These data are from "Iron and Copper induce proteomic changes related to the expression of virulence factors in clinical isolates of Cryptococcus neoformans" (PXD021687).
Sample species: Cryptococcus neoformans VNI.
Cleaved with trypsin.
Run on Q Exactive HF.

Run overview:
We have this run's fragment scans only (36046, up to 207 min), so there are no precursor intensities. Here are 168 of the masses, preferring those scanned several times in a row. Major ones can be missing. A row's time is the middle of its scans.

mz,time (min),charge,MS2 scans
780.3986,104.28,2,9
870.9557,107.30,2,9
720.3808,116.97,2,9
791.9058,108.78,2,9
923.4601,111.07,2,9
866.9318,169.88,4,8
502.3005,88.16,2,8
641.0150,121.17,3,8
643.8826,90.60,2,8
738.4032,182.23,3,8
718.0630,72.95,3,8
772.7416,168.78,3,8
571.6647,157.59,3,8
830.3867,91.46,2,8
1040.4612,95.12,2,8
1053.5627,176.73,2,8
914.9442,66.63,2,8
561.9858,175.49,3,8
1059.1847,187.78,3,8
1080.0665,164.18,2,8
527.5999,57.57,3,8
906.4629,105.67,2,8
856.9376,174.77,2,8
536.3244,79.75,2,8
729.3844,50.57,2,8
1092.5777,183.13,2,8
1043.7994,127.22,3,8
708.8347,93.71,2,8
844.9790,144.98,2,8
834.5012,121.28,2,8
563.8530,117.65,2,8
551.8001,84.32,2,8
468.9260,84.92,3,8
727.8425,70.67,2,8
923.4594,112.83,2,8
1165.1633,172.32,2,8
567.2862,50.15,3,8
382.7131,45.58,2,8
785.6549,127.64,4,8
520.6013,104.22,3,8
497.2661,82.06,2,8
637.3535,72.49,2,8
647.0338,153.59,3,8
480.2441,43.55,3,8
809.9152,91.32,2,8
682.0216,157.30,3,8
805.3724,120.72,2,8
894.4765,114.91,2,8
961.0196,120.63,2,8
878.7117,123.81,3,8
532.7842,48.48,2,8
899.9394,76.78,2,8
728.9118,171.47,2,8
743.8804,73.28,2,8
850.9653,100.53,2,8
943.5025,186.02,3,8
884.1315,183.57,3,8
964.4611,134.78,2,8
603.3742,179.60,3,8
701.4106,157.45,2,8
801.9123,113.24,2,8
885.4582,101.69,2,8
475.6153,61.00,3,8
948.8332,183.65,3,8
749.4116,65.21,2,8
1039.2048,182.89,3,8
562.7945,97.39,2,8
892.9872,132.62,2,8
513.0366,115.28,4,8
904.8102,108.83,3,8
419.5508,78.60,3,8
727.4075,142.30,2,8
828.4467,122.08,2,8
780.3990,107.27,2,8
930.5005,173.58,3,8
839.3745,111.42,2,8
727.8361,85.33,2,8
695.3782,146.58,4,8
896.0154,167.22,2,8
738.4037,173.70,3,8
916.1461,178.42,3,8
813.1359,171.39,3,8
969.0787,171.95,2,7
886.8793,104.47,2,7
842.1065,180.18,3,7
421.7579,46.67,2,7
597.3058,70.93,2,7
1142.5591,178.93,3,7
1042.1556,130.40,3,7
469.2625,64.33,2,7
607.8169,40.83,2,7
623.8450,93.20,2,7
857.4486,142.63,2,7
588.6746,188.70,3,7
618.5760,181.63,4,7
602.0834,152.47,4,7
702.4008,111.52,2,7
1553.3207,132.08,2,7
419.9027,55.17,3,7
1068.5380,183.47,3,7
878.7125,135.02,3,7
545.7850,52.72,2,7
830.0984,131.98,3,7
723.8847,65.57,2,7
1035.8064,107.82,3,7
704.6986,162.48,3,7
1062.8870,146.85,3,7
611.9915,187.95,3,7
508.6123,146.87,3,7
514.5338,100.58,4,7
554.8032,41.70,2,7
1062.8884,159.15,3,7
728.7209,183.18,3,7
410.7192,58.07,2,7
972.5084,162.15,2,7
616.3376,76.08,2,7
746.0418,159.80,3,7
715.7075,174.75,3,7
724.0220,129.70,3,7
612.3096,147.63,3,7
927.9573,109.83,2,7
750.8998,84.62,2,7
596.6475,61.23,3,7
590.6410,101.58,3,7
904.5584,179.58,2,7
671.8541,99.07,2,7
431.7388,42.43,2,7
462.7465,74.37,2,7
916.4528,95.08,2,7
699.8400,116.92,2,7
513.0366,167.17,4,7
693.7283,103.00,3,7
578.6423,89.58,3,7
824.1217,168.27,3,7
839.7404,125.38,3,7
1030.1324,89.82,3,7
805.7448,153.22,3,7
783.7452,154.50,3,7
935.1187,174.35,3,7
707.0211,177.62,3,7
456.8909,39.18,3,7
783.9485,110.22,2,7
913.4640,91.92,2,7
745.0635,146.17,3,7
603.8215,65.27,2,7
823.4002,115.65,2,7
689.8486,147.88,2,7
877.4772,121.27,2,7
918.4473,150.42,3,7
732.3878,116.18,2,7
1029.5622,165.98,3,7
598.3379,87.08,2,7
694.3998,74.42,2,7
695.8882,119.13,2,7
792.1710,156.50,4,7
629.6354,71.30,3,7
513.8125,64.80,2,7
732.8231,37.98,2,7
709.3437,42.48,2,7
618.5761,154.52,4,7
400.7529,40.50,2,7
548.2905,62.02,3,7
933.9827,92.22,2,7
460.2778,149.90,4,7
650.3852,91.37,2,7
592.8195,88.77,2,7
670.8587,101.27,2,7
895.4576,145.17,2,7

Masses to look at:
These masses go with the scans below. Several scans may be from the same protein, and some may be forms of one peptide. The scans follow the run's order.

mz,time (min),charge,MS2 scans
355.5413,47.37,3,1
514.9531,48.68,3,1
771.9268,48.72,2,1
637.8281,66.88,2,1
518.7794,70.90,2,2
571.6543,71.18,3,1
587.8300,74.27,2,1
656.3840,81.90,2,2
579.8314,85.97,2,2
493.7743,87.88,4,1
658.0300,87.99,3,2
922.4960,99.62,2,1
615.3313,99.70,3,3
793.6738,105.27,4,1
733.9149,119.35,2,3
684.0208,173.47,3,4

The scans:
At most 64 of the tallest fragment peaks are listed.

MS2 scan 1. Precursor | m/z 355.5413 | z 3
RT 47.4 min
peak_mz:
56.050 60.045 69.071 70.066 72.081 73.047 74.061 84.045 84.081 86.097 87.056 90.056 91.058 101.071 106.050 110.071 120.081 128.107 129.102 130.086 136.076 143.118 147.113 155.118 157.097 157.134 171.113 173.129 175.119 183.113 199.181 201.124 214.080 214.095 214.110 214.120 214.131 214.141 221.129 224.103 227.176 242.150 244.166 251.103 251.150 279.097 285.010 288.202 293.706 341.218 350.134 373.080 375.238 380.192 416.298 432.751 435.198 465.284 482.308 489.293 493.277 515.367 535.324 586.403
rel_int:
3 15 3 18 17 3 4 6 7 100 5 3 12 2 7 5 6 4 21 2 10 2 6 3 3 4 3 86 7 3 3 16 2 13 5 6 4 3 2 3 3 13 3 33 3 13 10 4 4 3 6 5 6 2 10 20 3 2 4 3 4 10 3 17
Ion assignments: y1 +R at 175.119, y2 +I at 288.202, y3 +K at 416.298, y4 +V at 515.367, y5 +A at 586.403, y5²⁺ at 293.706, y6²⁺ +Y at 375.238, y7²⁺ +D at 432.751, y8²⁺ +I at 489.293, b2 +SI at 201.124, b2-H2O at 183.113, a1 at 60.045, a2 at 173.129, internal AV-CO at 143.118, internal AV at 171.113, internal DY-CO at 251.103, internal DY at 279.097, internal DYA at 350.134, imm(V) at 72.081, imm(K-NH3) at 84.081, imm(L/I) at 86.097, imm(Y) at 136.076
What it could be:
- SIDYAVKIR | firm
Protein: Probable electron transfer flavoprotein subunit beta (CNAG_01870, J9VXD6)

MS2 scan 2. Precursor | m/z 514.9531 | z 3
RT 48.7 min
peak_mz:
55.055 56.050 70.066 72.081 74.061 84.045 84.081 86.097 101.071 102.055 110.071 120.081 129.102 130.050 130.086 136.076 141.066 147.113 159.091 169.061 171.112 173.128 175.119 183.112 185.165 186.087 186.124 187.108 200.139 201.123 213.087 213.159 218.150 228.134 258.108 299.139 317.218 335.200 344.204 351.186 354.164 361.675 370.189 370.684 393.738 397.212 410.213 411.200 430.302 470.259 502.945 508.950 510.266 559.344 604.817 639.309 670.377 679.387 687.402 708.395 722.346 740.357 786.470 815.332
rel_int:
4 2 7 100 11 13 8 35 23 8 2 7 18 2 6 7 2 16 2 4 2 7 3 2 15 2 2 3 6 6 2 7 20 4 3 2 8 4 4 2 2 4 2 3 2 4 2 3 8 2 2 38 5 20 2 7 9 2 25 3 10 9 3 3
Ion assignments: y1 +K at 147.113, y1²⁺ at 74.061, y2 +A at 218.150, y3 +V at 317.218, y4 +L at 430.302, y5 +E at 559.344, y6 +Q at 687.402, y6²⁺ at 344.204, y7 +V at 786.470, y7²⁺ at 393.738, y13²⁺ at 679.387, b2 +QG at 186.087, y1-H2O at 129.102, y1-NH3 at 130.086, y2-H2O at 200.139, y2-NH3 at 201.123, y6-NH3 at 670.377, y6-H2O²⁺ at 335.200, b2-NH3 at 169.061, b5-H2O at 410.213, b5-NH3 at 411.200, b6-NH3 at 510.266, b7-NH3 at 639.309, b8-NH3 at 740.357, b8-H2O²⁺ at 370.189, b8-NH3²⁺ at 370.684, b12-H2O²⁺ at 604.817, a1 at 101.071, precursor-H2O³⁺ at 508.950, internal VA at 171.112, internal LV-CO at 185.165, internal GK at 186.124, internal LV at 213.159, internal VQ at 228.134, internal QE at 258.108, internal VQEL at 470.259, imm(V) at 72.081, imm(E-H2O) at 84.045, imm(K-NH3) at 84.081, imm(L/I) at 86.097, imm(E) at 102.055
What it could be:
- QGGGKVETVQELVAK | firm
Protein: Probable electron transfer flavoprotein subunit beta (CNAG_01870, J9VXD6)

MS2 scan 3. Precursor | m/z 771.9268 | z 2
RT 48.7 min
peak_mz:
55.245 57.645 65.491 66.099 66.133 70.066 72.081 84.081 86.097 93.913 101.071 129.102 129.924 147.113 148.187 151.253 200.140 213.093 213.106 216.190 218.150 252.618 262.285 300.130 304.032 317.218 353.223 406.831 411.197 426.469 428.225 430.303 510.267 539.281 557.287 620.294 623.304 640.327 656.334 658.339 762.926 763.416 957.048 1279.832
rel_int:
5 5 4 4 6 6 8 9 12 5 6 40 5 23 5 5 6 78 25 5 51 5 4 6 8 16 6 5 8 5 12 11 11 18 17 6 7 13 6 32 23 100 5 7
The same neutral mass as scan 2, in a different charge state and at about the same time. Shared peaks include that scan's y1, y2, y3 and y4.
Ion assignments: y1 +K at 147.113, y2 +A at 218.150, y3 +V at 317.218, y4 +L at 430.303, b4 at 300.130, b5 +K at 428.225, b7 +VE at 656.334, y1-H2O at 129.102, y2-H2O at 200.140, b5-NH3 at 411.197, b6-NH3 at 510.267, a1 at 101.071, precursor-H2O²⁺ at 762.926, precursor-NH3²⁺ at 763.416, imm(V) at 72.081, imm(K-NH3) at 84.081, imm(L/I) at 86.097
What it could be:
- QGGGKVETVQELVAK | firm
Protein: Probable electron transfer flavoprotein subunit beta (CNAG_01870, J9VXD6)

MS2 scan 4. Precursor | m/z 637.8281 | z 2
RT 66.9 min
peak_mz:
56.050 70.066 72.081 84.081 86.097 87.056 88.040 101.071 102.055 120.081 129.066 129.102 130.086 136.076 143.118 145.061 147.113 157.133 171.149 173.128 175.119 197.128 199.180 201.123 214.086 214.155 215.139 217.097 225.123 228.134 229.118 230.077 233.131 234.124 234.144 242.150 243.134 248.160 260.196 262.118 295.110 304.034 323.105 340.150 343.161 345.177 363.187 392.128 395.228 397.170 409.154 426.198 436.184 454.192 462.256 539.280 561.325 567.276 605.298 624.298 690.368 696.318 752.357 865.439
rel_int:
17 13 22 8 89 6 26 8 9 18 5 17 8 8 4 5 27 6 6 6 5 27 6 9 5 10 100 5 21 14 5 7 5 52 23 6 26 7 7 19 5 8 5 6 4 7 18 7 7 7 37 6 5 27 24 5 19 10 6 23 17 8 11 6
Ion assignments: y1 +K at 147.113, y2 +S at 234.144, y3 +E at 363.187, y4 +V at 462.256, y5 +V at 561.325, y6 +E at 690.368, b2 +EI at 243.134, y1-H2O at 129.102, y1-NH3 at 130.086, y3-H2O at 345.177, b2-H2O at 225.123, b3-H2O at 340.150, b4-H2O at 397.170, b5-H2O at 454.192, b6-H2O at 567.276, b7-H2O at 696.318, a1 at 102.055, a2 at 215.139, internal ID-CO at 201.123, internal GGL at 228.134, internal ID at 229.118, internal DGG at 230.077, internal IDGG at 343.161, imm(V) at 72.081, imm(K-NH3) at 84.081, imm(L/I) at 86.097, imm(D) at 88.040
What it could be:
- EIDGGLEVVESK | firm
Protein: Probable electron transfer flavoprotein subunit beta (CNAG_01870, J9VXD6)
Apparently also in the isolation window: NFM(ox)IQGGDFTK (2+), giving y2 at 248.160, b2 at 262.118, y3 at 395.228, b3 at 409.154, y6 at 624.298, y7 at 752.357, y8 at 865.439

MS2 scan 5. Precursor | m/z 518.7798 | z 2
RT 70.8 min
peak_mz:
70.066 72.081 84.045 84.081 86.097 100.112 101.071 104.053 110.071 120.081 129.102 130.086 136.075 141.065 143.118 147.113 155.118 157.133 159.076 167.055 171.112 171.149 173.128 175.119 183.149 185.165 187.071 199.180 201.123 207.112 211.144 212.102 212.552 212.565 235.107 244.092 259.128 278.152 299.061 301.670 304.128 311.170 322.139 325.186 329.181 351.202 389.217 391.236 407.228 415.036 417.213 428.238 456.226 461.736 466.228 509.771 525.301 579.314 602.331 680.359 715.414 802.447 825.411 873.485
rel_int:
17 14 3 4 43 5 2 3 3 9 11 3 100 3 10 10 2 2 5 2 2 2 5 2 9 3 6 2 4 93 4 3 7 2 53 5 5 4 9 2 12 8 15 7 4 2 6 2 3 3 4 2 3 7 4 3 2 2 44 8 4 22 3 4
Ion assignments: y1 +K at 147.113, y2 +M at 278.152, y3 +I at 391.236, y5 +PN at 602.331, y5²⁺ at 301.670, y6 +L at 715.414, y7 +S at 802.447, y8 +A at 873.485, b2 +YA at 235.107, b3 +S at 322.139, y1-H2O at 129.102, y1-NH3 at 130.086, y8-H2O²⁺ at 428.238, b3-H2O at 304.128, b4-H2O at 417.213, a2 at 207.112, precursor-H2O²⁺ at 509.771, internal AS-H2O at 141.065, internal AS at 159.076, internal SL-CO at 173.128, internal LP-CO at 183.149, internal SL at 201.123, internal LP at 211.144, internal PN at 212.102, internal LPN at 325.186, internal PNIM at 456.226, imm(P) at 70.066, imm(K-NH3) at 84.081, imm(L/I) at 86.097, imm(M) at 104.053, imm(Y) at 136.075
What it could be:
- YASLPNIMK | firm
Protein: Probable electron transfer flavoprotein subunit beta (CNAG_01870, J9VXD6)

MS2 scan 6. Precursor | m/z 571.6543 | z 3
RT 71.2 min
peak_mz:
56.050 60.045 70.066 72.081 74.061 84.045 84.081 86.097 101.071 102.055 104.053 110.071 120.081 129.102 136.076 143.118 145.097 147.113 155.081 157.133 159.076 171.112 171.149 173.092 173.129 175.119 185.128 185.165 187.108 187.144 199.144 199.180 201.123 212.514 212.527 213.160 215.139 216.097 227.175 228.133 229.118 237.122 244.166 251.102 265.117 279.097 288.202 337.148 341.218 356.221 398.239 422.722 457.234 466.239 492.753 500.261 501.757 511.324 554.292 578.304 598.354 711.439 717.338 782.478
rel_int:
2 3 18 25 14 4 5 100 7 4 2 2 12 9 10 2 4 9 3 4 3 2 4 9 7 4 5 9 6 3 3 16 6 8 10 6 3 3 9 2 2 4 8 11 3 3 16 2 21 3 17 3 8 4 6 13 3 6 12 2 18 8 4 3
Ion assignments: y1 +K at 147.113, y1²⁺ at 74.061, y2 +P at 244.166, y3 +P at 341.218, y3²⁺ at 171.112, y4 +G at 398.239, y5 +I at 511.324, y6 +S at 598.354, y7 +L at 711.439, y7²⁺ at 356.221, y8 +A at 782.478, b7 at 717.338, b9²⁺ +IT at 466.239, b10²⁺ +A at 501.757, y1-H2O at 129.102, b9-H2O²⁺ at 457.234, b10-H2O²⁺ at 492.753, a1 at 60.045, internal TA-CO at 145.097, internal GP at 155.081, internal AL-CO at 157.133, internal TA at 173.092, internal SI-CO at 173.129, internal AL at 185.128, internal IT-CO at 187.144, internal SI at 201.123, internal IT at 215.139, internal VE at 229.118, imm(P) at 70.066, imm(V) at 72.081, imm(E-H2O) at 84.045, imm(K-NH3) at 84.081, imm(L/I) at 86.097, imm(E) at 102.055
What it could be:
- SGEKVESITALSIGPPK | firm
Protein: Probable electron transfer flavoprotein subunit beta (CNAG_01870, J9VXD6)

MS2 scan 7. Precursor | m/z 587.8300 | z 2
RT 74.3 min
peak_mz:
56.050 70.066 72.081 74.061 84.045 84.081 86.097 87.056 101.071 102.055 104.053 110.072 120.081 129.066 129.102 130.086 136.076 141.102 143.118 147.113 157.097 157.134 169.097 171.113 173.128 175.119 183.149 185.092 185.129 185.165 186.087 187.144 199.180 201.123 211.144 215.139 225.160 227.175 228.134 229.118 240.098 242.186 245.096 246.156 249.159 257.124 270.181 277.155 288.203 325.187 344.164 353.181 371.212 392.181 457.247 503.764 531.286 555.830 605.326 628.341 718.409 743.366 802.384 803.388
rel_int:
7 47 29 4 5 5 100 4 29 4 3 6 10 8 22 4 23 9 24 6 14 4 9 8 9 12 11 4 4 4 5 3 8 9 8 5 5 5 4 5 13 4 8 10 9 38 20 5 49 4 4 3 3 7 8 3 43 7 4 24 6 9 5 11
Ion assignments: y1 +R at 175.119, y2 +L at 288.203, y5 +TTD at 605.326, y6 +I at 718.409, y9²⁺ +PM(ox)V at 531.286, b2 +IP at 211.144, b4 +M(ox)V at 457.247, a2 at 183.149, precursor-CH4SO²⁺ at 555.830, internal IT-CO at 187.144, internal DL-CO at 201.123, internal IT at 215.139, internal DL at 229.118, internal PM(ox) at 245.096, internal PM(ox)V at 344.164, imm(P) at 70.066, imm(V) at 72.081, imm(T) at 74.061, imm(L/I) at 86.097, imm(M) at 104.053
What it could be:
- IPM(ox)VITTDLR | firm
Protein: Probable electron transfer flavoprotein subunit beta (CNAG_01870, J9VXD6)

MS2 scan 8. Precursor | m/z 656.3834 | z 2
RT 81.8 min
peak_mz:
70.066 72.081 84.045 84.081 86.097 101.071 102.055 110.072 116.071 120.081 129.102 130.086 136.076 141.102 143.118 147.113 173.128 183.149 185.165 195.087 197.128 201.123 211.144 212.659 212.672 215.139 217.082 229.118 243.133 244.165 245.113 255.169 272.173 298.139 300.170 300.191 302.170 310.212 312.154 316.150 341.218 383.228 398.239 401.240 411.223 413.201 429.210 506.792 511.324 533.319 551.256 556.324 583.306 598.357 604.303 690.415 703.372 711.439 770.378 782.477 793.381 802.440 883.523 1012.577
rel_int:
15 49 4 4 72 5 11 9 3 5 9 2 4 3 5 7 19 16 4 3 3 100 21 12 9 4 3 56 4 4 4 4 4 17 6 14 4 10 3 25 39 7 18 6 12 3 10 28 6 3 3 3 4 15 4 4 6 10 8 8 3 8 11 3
Compared with scan 6, this peptide measures about 401.19 Da lighter. Shared peaks include that scan's y1, y2, y3, y4, y5, y6, y7 and y8. Moved by the same mass: that scan's b7 to 316.150 (b3 here).
Ion assignments: y1 +K at 147.113, y2 +P at 244.165, y3 +P at 341.218, y4 +G at 398.239, y5 +I at 511.324, y6 +S at 598.357, y7 +L at 711.439, y8 +A at 782.477, y9 +T at 883.523, b2 +VE at 229.118, b3 +S at 316.150, y1-H2O at 129.102, y1-NH3 at 130.086, y8-NH3²⁺ at 383.228, y11-H2O²⁺ at 533.319, b3-H2O at 298.139, b4-H2O at 411.223, b6-H2O at 583.306, a2 at 201.123, internal IT-H2O at 197.128, internal IT at 215.139, internal ES at 217.082, internal SIT at 302.170, imm(P) at 70.066, imm(V) at 72.081, imm(E-H2O) at 84.045, imm(K-NH3) at 84.081, imm(L/I) at 86.097, imm(E) at 102.055
What it could be:
- VESITALSIGPPK | good
Protein: Probable electron transfer flavoprotein subunit beta (CNAG_01870, J9VXD6)

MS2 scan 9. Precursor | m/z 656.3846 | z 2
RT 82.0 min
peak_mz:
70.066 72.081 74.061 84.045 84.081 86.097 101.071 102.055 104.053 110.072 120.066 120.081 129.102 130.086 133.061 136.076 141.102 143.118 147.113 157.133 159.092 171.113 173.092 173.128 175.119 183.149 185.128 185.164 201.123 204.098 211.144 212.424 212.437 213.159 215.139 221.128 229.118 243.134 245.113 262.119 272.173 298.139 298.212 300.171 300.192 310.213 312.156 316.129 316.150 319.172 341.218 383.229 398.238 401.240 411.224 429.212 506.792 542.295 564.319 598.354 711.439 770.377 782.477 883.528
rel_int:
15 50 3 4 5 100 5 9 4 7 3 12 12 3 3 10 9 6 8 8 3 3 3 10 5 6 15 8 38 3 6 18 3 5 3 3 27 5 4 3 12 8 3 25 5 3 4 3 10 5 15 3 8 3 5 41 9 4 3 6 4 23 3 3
The same precursor as scan 8 and at about the same time. Recurring here: scan 8's b3, y1, y3, y4, y6, y7, y8 and y9.
Ion assignments: y1 +K at 147.113, y3 +PP at 341.218, y4 +G at 398.238, y6 +SI at 598.354, y7 +L at 711.439, y8 +A at 782.477, y9 +T at 883.528, b2 +VE at 229.118, b3 +S at 316.150, y1-H2O at 129.102, y1-NH3 at 130.086, y8-NH3²⁺ at 383.229, b3-H2O at 298.139, b4-H2O at 411.224, a2 at 201.123, internal IG-CO at 143.118, internal AL-CO at 157.133, internal IG at 171.113, internal TA at 173.092, internal AL at 185.128, internal IT at 215.139, imm(P) at 70.066, imm(V) at 72.081, imm(T) at 74.061, imm(E-H2O) at 84.045, imm(K-NH3) at 84.081, imm(L/I) at 86.097, imm(E) at 102.055
What it could be:
- VESITALSIGPPK | good
Protein: Probable electron transfer flavoprotein subunit beta (CNAG_01870, J9VXD6)

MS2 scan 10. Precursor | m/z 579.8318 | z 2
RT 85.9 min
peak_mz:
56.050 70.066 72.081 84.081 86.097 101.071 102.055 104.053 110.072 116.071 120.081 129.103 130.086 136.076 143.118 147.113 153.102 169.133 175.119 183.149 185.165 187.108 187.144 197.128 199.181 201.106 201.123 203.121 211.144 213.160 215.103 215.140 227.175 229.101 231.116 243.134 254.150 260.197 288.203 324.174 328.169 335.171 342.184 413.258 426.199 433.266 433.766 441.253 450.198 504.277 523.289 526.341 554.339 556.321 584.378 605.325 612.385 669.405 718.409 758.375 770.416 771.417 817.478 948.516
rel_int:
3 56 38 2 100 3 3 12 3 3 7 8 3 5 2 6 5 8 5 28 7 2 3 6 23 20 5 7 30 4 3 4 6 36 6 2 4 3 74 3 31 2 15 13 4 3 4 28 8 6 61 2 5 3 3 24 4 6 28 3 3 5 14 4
Relative to scan 7, this peptide measures about 16.00 Da lighter. Shared peaks include that scan's b2, y1, y2, y5 and y6. Shifted by that mass, divided by the ion's charge: scan 7's b4 to 441.253, y9²⁺ to 523.289.
Ion assignments: y1 +R at 175.119, y2 +L at 288.203, y4 +TD at 504.277, y5 +T at 605.325, y6 +I at 718.409, y7 +V at 817.478, y8 +M at 948.516, y9²⁺ +P at 523.289, b2 +IP at 211.144, b3 +M at 342.184, b4 +V at 441.253, b5 +I at 554.339, b3-H2O at 324.174, a2 at 183.149, a4 at 413.258, a5 at 526.341, internal VI-CO at 185.165, internal IT-CO at 187.144, internal IT-H2O at 197.128, internal PM-CO at 201.106, internal MV-CO at 203.121, internal VI at 213.160, internal IT at 215.140, internal PM at 229.101, internal MV at 231.116, internal PMV at 328.169, imm(P) at 70.066, imm(V) at 72.081, imm(L/I) at 86.097, imm(M) at 104.053
What it could be:
- IPMVITTDLR | firm
Protein: Probable electron transfer flavoprotein subunit beta (CNAG_01870, J9VXD6)
Apparently also in the isolation window: RTGQIVDVPVGPGLLGR (3+), giving b5 at 556.321, y6 at 612.385, y7 at 669.405, b7 at 770.416

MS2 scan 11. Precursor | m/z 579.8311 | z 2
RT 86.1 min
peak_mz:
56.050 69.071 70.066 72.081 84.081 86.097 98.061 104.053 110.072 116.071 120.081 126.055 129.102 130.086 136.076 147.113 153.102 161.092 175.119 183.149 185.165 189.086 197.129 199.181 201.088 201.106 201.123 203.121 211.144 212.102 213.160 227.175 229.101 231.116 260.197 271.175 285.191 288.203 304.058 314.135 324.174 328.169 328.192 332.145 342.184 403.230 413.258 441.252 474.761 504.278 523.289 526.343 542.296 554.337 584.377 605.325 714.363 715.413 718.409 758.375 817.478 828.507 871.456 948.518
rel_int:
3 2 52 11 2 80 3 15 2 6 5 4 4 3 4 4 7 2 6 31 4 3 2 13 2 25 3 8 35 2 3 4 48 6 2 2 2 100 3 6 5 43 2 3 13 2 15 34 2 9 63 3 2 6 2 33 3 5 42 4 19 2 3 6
Same precursor as scan 10 and at about the same time. The peaks in common include scan 10's y1, y2, y4, y5, y6, y7, y8 and y9²⁺.
Ion assignments: y1 +R at 175.119, y2 +L at 288.203, y3 +D at 403.230, y4 +T at 504.278, y5 +T at 605.325, y6 +I at 718.409, y7 +V at 817.478, y8 +M at 948.518, y8²⁺ at 474.761, y9²⁺ +P at 523.289, b2 +IP at 211.144, b3 +M at 342.184, b4 +V at 441.252, b5 +I at 554.337, b8 +TTD at 871.456, y2-NH3 at 271.175, b3-H2O at 324.174, a2 at 183.149, a4 at 413.258, a5 at 526.343, internal VI-CO at 185.165, internal PM-CO at 201.106, internal MV-CO at 203.121, internal VI at 213.160, internal PM at 229.101, internal MV at 231.116, internal PMV at 328.169, internal PMVIT at 542.296, imm(P) at 70.066, imm(V) at 72.081, imm(L/I) at 86.097, imm(M) at 104.053
What it could be:
- IPMVITTDLR | firm
Protein: Probable electron transfer flavoprotein subunit beta (CNAG_01870, J9VXD6)

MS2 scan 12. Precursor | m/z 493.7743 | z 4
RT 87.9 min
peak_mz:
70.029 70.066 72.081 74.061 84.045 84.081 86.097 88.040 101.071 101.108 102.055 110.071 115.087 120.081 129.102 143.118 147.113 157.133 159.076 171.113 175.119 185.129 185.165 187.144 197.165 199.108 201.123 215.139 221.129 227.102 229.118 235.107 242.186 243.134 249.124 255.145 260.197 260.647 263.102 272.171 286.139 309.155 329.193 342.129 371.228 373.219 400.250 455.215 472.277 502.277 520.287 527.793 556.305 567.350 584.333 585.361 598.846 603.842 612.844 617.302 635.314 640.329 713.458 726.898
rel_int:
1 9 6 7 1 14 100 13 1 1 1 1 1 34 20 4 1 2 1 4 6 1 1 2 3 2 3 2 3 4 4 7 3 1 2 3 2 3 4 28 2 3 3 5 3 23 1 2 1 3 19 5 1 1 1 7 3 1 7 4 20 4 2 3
Ion assignments: y1 +R at 175.119, y2 +P at 272.171, y3 +T at 373.219, y4 +F at 520.287, y4²⁺ at 260.647, y5 +D at 635.314, b2 +KI at 242.186, b3 +E at 371.228, b4 +T at 472.277, b5 +L at 585.361, b6 +K at 713.458, b9²⁺ +PED at 527.793, b10²⁺ +L at 584.333, b11²⁺ +G at 612.844, b13²⁺ +LD at 726.898, y2-NH3 at 255.145, y4-H2O at 502.277, y5-H2O at 617.302, y5-H2O²⁺ at 309.155, b5-H2O at 567.350, b11-H2O²⁺ at 603.842, a1 at 101.108, internal LG-CO at 143.118, internal LG at 171.113, internal TL-CO at 187.144, internal TP at 199.108, internal DL-CO at 201.123, internal TL at 215.139, internal FT-CO at 221.129, internal PE at 227.102, internal DL at 229.118, internal DF-CO at 235.107, internal IE at 243.134, internal FT at 249.124, internal DF at 263.102, internal DLG at 286.139, internal PED at 342.129, internal PEDL at 455.215, imm(P) at 70.066, imm(T) at 74.061, imm(E-H2O) at 84.045, imm(K-NH3) at 84.081, imm(L/I) at 86.097, imm(D) at 88.040, imm(E) at 102.055, imm(F) at 120.081
What it could be:
- KIETLKPEDLGLDFTPR | firm
Protein: Probable electron transfer flavoprotein subunit beta (CNAG_01870, J9VXD6)

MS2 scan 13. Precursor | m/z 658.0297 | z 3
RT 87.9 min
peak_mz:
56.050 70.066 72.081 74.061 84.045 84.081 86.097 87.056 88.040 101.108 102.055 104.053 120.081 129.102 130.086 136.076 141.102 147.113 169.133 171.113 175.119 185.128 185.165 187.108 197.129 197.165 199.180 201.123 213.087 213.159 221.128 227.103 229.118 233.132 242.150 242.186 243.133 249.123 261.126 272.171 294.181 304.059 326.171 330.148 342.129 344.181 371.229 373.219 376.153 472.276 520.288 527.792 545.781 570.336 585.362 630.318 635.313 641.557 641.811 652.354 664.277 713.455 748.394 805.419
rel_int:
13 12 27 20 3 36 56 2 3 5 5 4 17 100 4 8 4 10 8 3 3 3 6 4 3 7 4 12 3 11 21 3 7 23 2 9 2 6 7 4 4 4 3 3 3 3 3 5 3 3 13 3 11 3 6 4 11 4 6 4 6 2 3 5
Same neutral mass as scan 12, in a different charge state and at about the same time. Shared peaks include that scan's b5, b6, b9²⁺, y1, y2, y3, y4 and y5.
Ion assignments: y1 +R at 175.119, y2 +P at 272.171, y3 +T at 373.219, y4 +F at 520.288, y5 +D at 635.313, y6 +L at 748.394, y7 +G at 805.419, y11²⁺ at 630.318, b2 +KI at 242.186, b3 +E at 371.229, b4 +T at 472.276, b5 +L at 585.362, b6 +K at 713.455, b9²⁺ +PED at 527.792, a1 at 101.108, precursor-NH3³⁺ at 652.354, internal IET-H2O at 326.171, internal PED at 342.129, internal IET at 344.181, imm(P) at 70.066, imm(T) at 74.061, imm(E-H2O) at 84.045, imm(K-NH3) at 84.081, imm(L/I) at 86.097, imm(D) at 88.040, imm(E) at 102.055, imm(F) at 120.081
What it could be:
- KIETLKPEDLGLDFTPR | firm
Protein: Probable electron transfer flavoprotein subunit beta (CNAG_01870, J9VXD6)

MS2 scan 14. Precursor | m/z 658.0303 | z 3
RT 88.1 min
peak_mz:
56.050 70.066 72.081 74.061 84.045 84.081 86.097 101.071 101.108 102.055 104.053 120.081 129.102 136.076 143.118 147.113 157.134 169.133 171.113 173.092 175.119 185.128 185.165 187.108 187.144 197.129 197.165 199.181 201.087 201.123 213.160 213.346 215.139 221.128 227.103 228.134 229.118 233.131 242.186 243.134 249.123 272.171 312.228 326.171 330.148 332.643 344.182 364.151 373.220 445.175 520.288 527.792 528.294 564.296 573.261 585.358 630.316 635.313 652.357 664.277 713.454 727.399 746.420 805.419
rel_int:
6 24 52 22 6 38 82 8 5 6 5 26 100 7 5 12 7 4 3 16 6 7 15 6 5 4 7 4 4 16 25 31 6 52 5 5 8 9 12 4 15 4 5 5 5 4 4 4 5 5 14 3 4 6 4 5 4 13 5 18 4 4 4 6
Same neutral mass as scan 12, at another charge and at about the same time. Recurring here: scan 12's b5, b6, b9²⁺, y1, y2, y3, y4 and y5.
Ion assignments: y1 +R at 175.119, y2 +P at 272.171, y3 +T at 373.220, y4 +F at 520.288, y5 +D at 635.313, y7 +GL at 805.419, y11²⁺ at 630.316, b2 +KI at 242.186, b5 +ETL at 585.358, b6 +K at 713.454, b9²⁺ +PED at 527.792, a1 at 101.108, precursor-NH3³⁺ at 652.357, internal IET-H2O at 326.171, internal IET at 344.182, internal DFT at 364.151, imm(P) at 70.066, imm(T) at 74.061, imm(E-H2O) at 84.045, imm(K-NH3) at 84.081, imm(L/I) at 86.097, imm(E) at 102.055, imm(F) at 120.081, b9²⁺ 13C at 528.294
What it could be:
- KIETLKPEDLGLDFTPR | firm
Protein: Probable electron transfer flavoprotein subunit beta (CNAG_01870, J9VXD6)

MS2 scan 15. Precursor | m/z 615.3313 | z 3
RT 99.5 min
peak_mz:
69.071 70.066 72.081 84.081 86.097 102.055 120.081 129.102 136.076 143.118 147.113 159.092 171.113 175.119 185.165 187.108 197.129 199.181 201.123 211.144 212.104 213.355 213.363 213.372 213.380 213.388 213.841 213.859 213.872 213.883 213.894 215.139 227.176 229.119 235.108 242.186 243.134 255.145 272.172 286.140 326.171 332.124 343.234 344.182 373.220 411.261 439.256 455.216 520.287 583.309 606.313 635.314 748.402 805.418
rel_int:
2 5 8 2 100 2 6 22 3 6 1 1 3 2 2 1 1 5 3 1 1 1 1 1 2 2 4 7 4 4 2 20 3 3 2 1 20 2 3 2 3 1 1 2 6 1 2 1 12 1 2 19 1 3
Against scan 13, this peptide measures about 128.10 Da lighter. The peaks in common include scan 13's y1, y2, y3, y4, y5, y6 and y7. Shifted by that mass: that scan's b3 to 243.134 (b2 here), b4 to 344.182 (b3 here).
Ion assignments: y1 +R at 175.119, y2 +P at 272.172, y3 +T at 373.220, y4 +F at 520.287, y5 +D at 635.314, y6 +L at 748.402, y7 +G at 805.418, b2 +IE at 243.134, b3 +T at 344.182, y2-NH3 at 255.145, b3-H2O at 326.171, b4-H2O at 439.256, a2 at 215.139, internal LG-CO at 143.118, internal LG at 171.113, internal DL-CO at 201.123, internal DL at 229.119, internal LK at 242.186, internal DLG at 286.140, internal TLK at 343.234, internal PEDL at 455.216, imm(P) at 70.066, imm(K-NH3) at 84.081, imm(L/I) at 86.097, imm(E) at 102.055, imm(F) at 120.081
What it could be:
- IETLKPEDLGLDFTPR | firm
Protein: Probable electron transfer flavoprotein subunit beta (CNAG_01870, J9VXD6)

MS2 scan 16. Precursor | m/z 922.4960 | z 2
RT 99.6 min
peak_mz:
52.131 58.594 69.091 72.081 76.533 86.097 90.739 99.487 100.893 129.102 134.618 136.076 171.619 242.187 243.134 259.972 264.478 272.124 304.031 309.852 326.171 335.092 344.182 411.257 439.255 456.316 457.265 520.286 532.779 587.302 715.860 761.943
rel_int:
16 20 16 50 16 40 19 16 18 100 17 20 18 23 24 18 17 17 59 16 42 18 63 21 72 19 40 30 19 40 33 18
The same neutral mass as scan 15, in a different charge state and at about the same time. The peaks in common include scan 15's b2, b3 and y4.
Ion assignments: y4 at 520.286, b2 +IE at 243.134, b3 +T at 344.182, b4 +L at 457.265, b3-H2O at 326.171, b4-H2O at 439.255, imm(L/I) at 86.097
What it could be:
- IETLKPEDLGLDFTPR | good
Protein: Probable electron transfer flavoprotein subunit beta (CNAG_01870, J9VXD6)

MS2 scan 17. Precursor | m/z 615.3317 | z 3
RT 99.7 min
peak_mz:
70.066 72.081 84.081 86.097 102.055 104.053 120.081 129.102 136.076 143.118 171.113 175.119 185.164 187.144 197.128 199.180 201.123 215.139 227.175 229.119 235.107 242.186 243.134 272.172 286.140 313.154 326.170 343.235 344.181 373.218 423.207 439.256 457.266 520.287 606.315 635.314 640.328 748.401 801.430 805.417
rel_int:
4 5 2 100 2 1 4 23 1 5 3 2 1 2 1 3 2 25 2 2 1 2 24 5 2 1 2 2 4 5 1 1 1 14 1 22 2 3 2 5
Same precursor as scan 15 and at about the same time. The peaks in common include that scan's b3, y1, y2, y3, y4, y5, y6 and y7.
Ion assignments: y1 +R at 175.119, y2 +P at 272.172, y3 +T at 373.218, y4 +F at 520.287, y5 +D at 635.314, y6 +L at 748.401, y7 +G at 805.417, y14²⁺ at 801.430, b2 +IE at 243.134, b3 +T at 344.181, b4 +L at 457.266, b3-H2O at 326.170, b4-H2O at 439.256, a2 at 215.139, internal LG-CO at 143.118, internal LG at 171.113, internal DL-CO at 201.123, internal DL at 229.119, internal LK at 242.186, internal DLG at 286.140, internal TLK at 343.235, imm(P) at 70.066, imm(K-NH3) at 84.081, imm(L/I) at 86.097, imm(E) at 102.055, imm(F) at 120.081
What it could be:
- IETLKPEDLGLDFTPR | firm
Protein: Probable electron transfer flavoprotein subunit beta (CNAG_01870, J9VXD6)

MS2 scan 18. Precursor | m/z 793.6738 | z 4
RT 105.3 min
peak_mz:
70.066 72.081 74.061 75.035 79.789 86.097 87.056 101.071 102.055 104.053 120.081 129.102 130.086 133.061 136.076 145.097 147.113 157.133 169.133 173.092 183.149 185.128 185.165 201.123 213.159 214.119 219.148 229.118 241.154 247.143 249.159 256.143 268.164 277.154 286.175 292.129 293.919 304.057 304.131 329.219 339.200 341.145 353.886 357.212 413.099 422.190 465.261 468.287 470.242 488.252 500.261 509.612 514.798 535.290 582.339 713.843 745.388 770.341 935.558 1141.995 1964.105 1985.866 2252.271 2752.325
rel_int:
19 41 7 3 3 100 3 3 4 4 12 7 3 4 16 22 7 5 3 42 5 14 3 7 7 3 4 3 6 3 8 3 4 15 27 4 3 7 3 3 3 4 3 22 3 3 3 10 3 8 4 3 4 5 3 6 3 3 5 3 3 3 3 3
Ion assignments: y1 +K at 147.113, y1²⁺ at 74.061, y4 +HAI at 468.287, y9 at 935.558, y11²⁺ +VE at 582.339, b2 +TA at 173.092, b3 +L at 286.175, b4 +A at 357.212, b5 +M at 488.252, y1-H2O at 129.102, y1-NH3 at 130.086, b3-H2O at 268.164, b4-H2O at 339.200, b5-H2O at 470.242, a2 at 145.097, a4 at 329.219, internal AL-CO at 157.133, internal AL at 185.128, internal IV-CO at 185.165, internal LS at 201.123, internal IV at 213.159, internal VE at 229.118, internal PEN at 341.145, imm(P) at 70.066, imm(V) at 72.081, imm(L/I) at 86.097, imm(N) at 87.056, imm(E) at 102.055, imm(M) at 104.053
What it could be:
- TALAMGADTGIHITTPENTIVEPLSVAHAIK | good
Protein: Probable electron transfer flavoprotein subunit beta (CNAG_01870, J9VXD6)

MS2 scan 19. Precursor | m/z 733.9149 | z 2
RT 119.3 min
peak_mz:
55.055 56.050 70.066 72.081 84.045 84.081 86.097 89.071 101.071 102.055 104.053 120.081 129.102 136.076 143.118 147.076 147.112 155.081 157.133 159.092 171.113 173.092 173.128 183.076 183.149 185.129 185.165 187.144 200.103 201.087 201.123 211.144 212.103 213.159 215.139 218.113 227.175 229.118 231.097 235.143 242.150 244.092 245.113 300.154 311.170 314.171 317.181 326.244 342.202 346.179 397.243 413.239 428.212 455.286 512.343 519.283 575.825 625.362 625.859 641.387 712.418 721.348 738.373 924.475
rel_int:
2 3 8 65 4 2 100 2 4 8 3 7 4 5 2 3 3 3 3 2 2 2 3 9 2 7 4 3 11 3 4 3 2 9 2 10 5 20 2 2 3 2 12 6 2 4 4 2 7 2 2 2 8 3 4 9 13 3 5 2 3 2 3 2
Ion assignments: none made
What it could be: unknown

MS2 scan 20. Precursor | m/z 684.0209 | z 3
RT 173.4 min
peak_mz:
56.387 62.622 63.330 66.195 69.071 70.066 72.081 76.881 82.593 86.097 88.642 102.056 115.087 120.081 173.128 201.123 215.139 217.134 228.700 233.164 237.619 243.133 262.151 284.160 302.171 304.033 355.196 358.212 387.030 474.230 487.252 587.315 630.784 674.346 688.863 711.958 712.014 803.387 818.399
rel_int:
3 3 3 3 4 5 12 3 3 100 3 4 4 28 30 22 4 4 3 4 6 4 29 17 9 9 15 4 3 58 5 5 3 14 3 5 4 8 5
Ion assignments: y15²⁺ at 688.863, b3 +TTV at 302.171, b6 +PST at 587.315, b7 +S at 674.346, b3-H2O at 284.160, imm(P) at 70.066, imm(V) at 72.081
What it could be:
- TTVPSTSKPASGSATTTSAAAR | tentative
Protein: M protein repeat protein (CNAG_04962, J9VJ24), if the peptide is right

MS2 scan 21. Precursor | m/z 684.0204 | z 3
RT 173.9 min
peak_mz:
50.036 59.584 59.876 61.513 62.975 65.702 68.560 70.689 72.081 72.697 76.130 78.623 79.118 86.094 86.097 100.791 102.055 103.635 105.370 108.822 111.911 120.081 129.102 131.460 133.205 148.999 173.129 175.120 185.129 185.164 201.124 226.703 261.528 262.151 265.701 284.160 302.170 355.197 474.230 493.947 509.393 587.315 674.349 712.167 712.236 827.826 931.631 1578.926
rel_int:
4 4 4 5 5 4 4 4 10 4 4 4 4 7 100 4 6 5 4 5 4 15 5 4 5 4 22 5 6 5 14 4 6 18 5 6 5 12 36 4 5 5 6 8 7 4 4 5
Ion assignments: y1 +R at 175.120, b3 +TTV at 302.170, b6 +PST at 587.315, b7 +S at 674.349, b3-H2O at 284.160, imm(V) at 72.081
What it could be:
- TTVPSTSKPASGSATTTSAAAR | tentative
Protein: M protein repeat protein (CNAG_04962, J9VJ24), if the peptide is right

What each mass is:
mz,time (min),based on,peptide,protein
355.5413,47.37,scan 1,SIDYAVKIR,Probable electron transfer flavoprotein subunit beta (J9VXD6)
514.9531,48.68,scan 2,QGGGKVETVQELVAK,Probable electron transfer flavoprotein subunit beta (J9VXD6)
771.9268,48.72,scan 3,QGGGKVETVQELVAK,Probable electron transfer flavoprotein subunit beta (J9VXD6)
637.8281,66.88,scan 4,EIDGGLEVVESK,Probable electron transfer flavoprotein subunit beta (J9VXD6)
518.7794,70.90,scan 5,YASLPNIMK,Probable electron transfer flavoprotein subunit beta (J9VXD6)
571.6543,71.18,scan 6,SGEKVESITALSIGPPK,Probable electron transfer flavoprotein subunit beta (J9VXD6)
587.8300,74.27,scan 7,IPM(ox)VITTDLR,Probable electron transfer flavoprotein subunit beta (J9VXD6)
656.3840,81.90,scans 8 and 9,VESITALSIGPPK,Probable electron transfer flavoprotein subunit beta (J9VXD6)
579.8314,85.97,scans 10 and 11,IPMVITTDLR,Probable electron transfer flavoprotein subunit beta (J9VXD6)
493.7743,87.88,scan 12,KIETLKPEDLGLDFTPR,Probable electron transfer flavoprotein subunit beta (J9VXD6)
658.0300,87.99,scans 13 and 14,KIETLKPEDLGLDFTPR,Probable electron transfer flavoprotein subunit beta (J9VXD6)
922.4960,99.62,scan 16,IETLKPEDLGLDFTPR,Probable electron transfer flavoprotein subunit beta (J9VXD6)
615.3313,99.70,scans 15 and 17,IETLKPEDLGLDFTPR,Probable electron transfer flavoprotein subunit beta (J9VXD6)
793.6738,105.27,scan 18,TALAMGADTGIHITTPENTIVEPLSVAHAIK,Probable electron transfer flavoprotein subunit beta (J9VXD6)
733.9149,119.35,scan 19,unknown,-
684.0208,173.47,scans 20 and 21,TTVPSTSKPASGSATTTSAAAR (uncertain),"M protein repeat protein (J9VJ24), if the peptide is right"

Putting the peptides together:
- Scans 1, 2, 3, 4, 5, 6, 7, 8, 9, 10, 11, 12, 13, 14, 15, 16, 17 and 18: 10 peptides of Probable electron transfer flavoprotein subunit beta (CNAG_01870, J9VXD6). These scans cover residues 18-26, 60-76, 83-113, 175-196, 202-210, 215-231 and 244-258 of its 265 residues.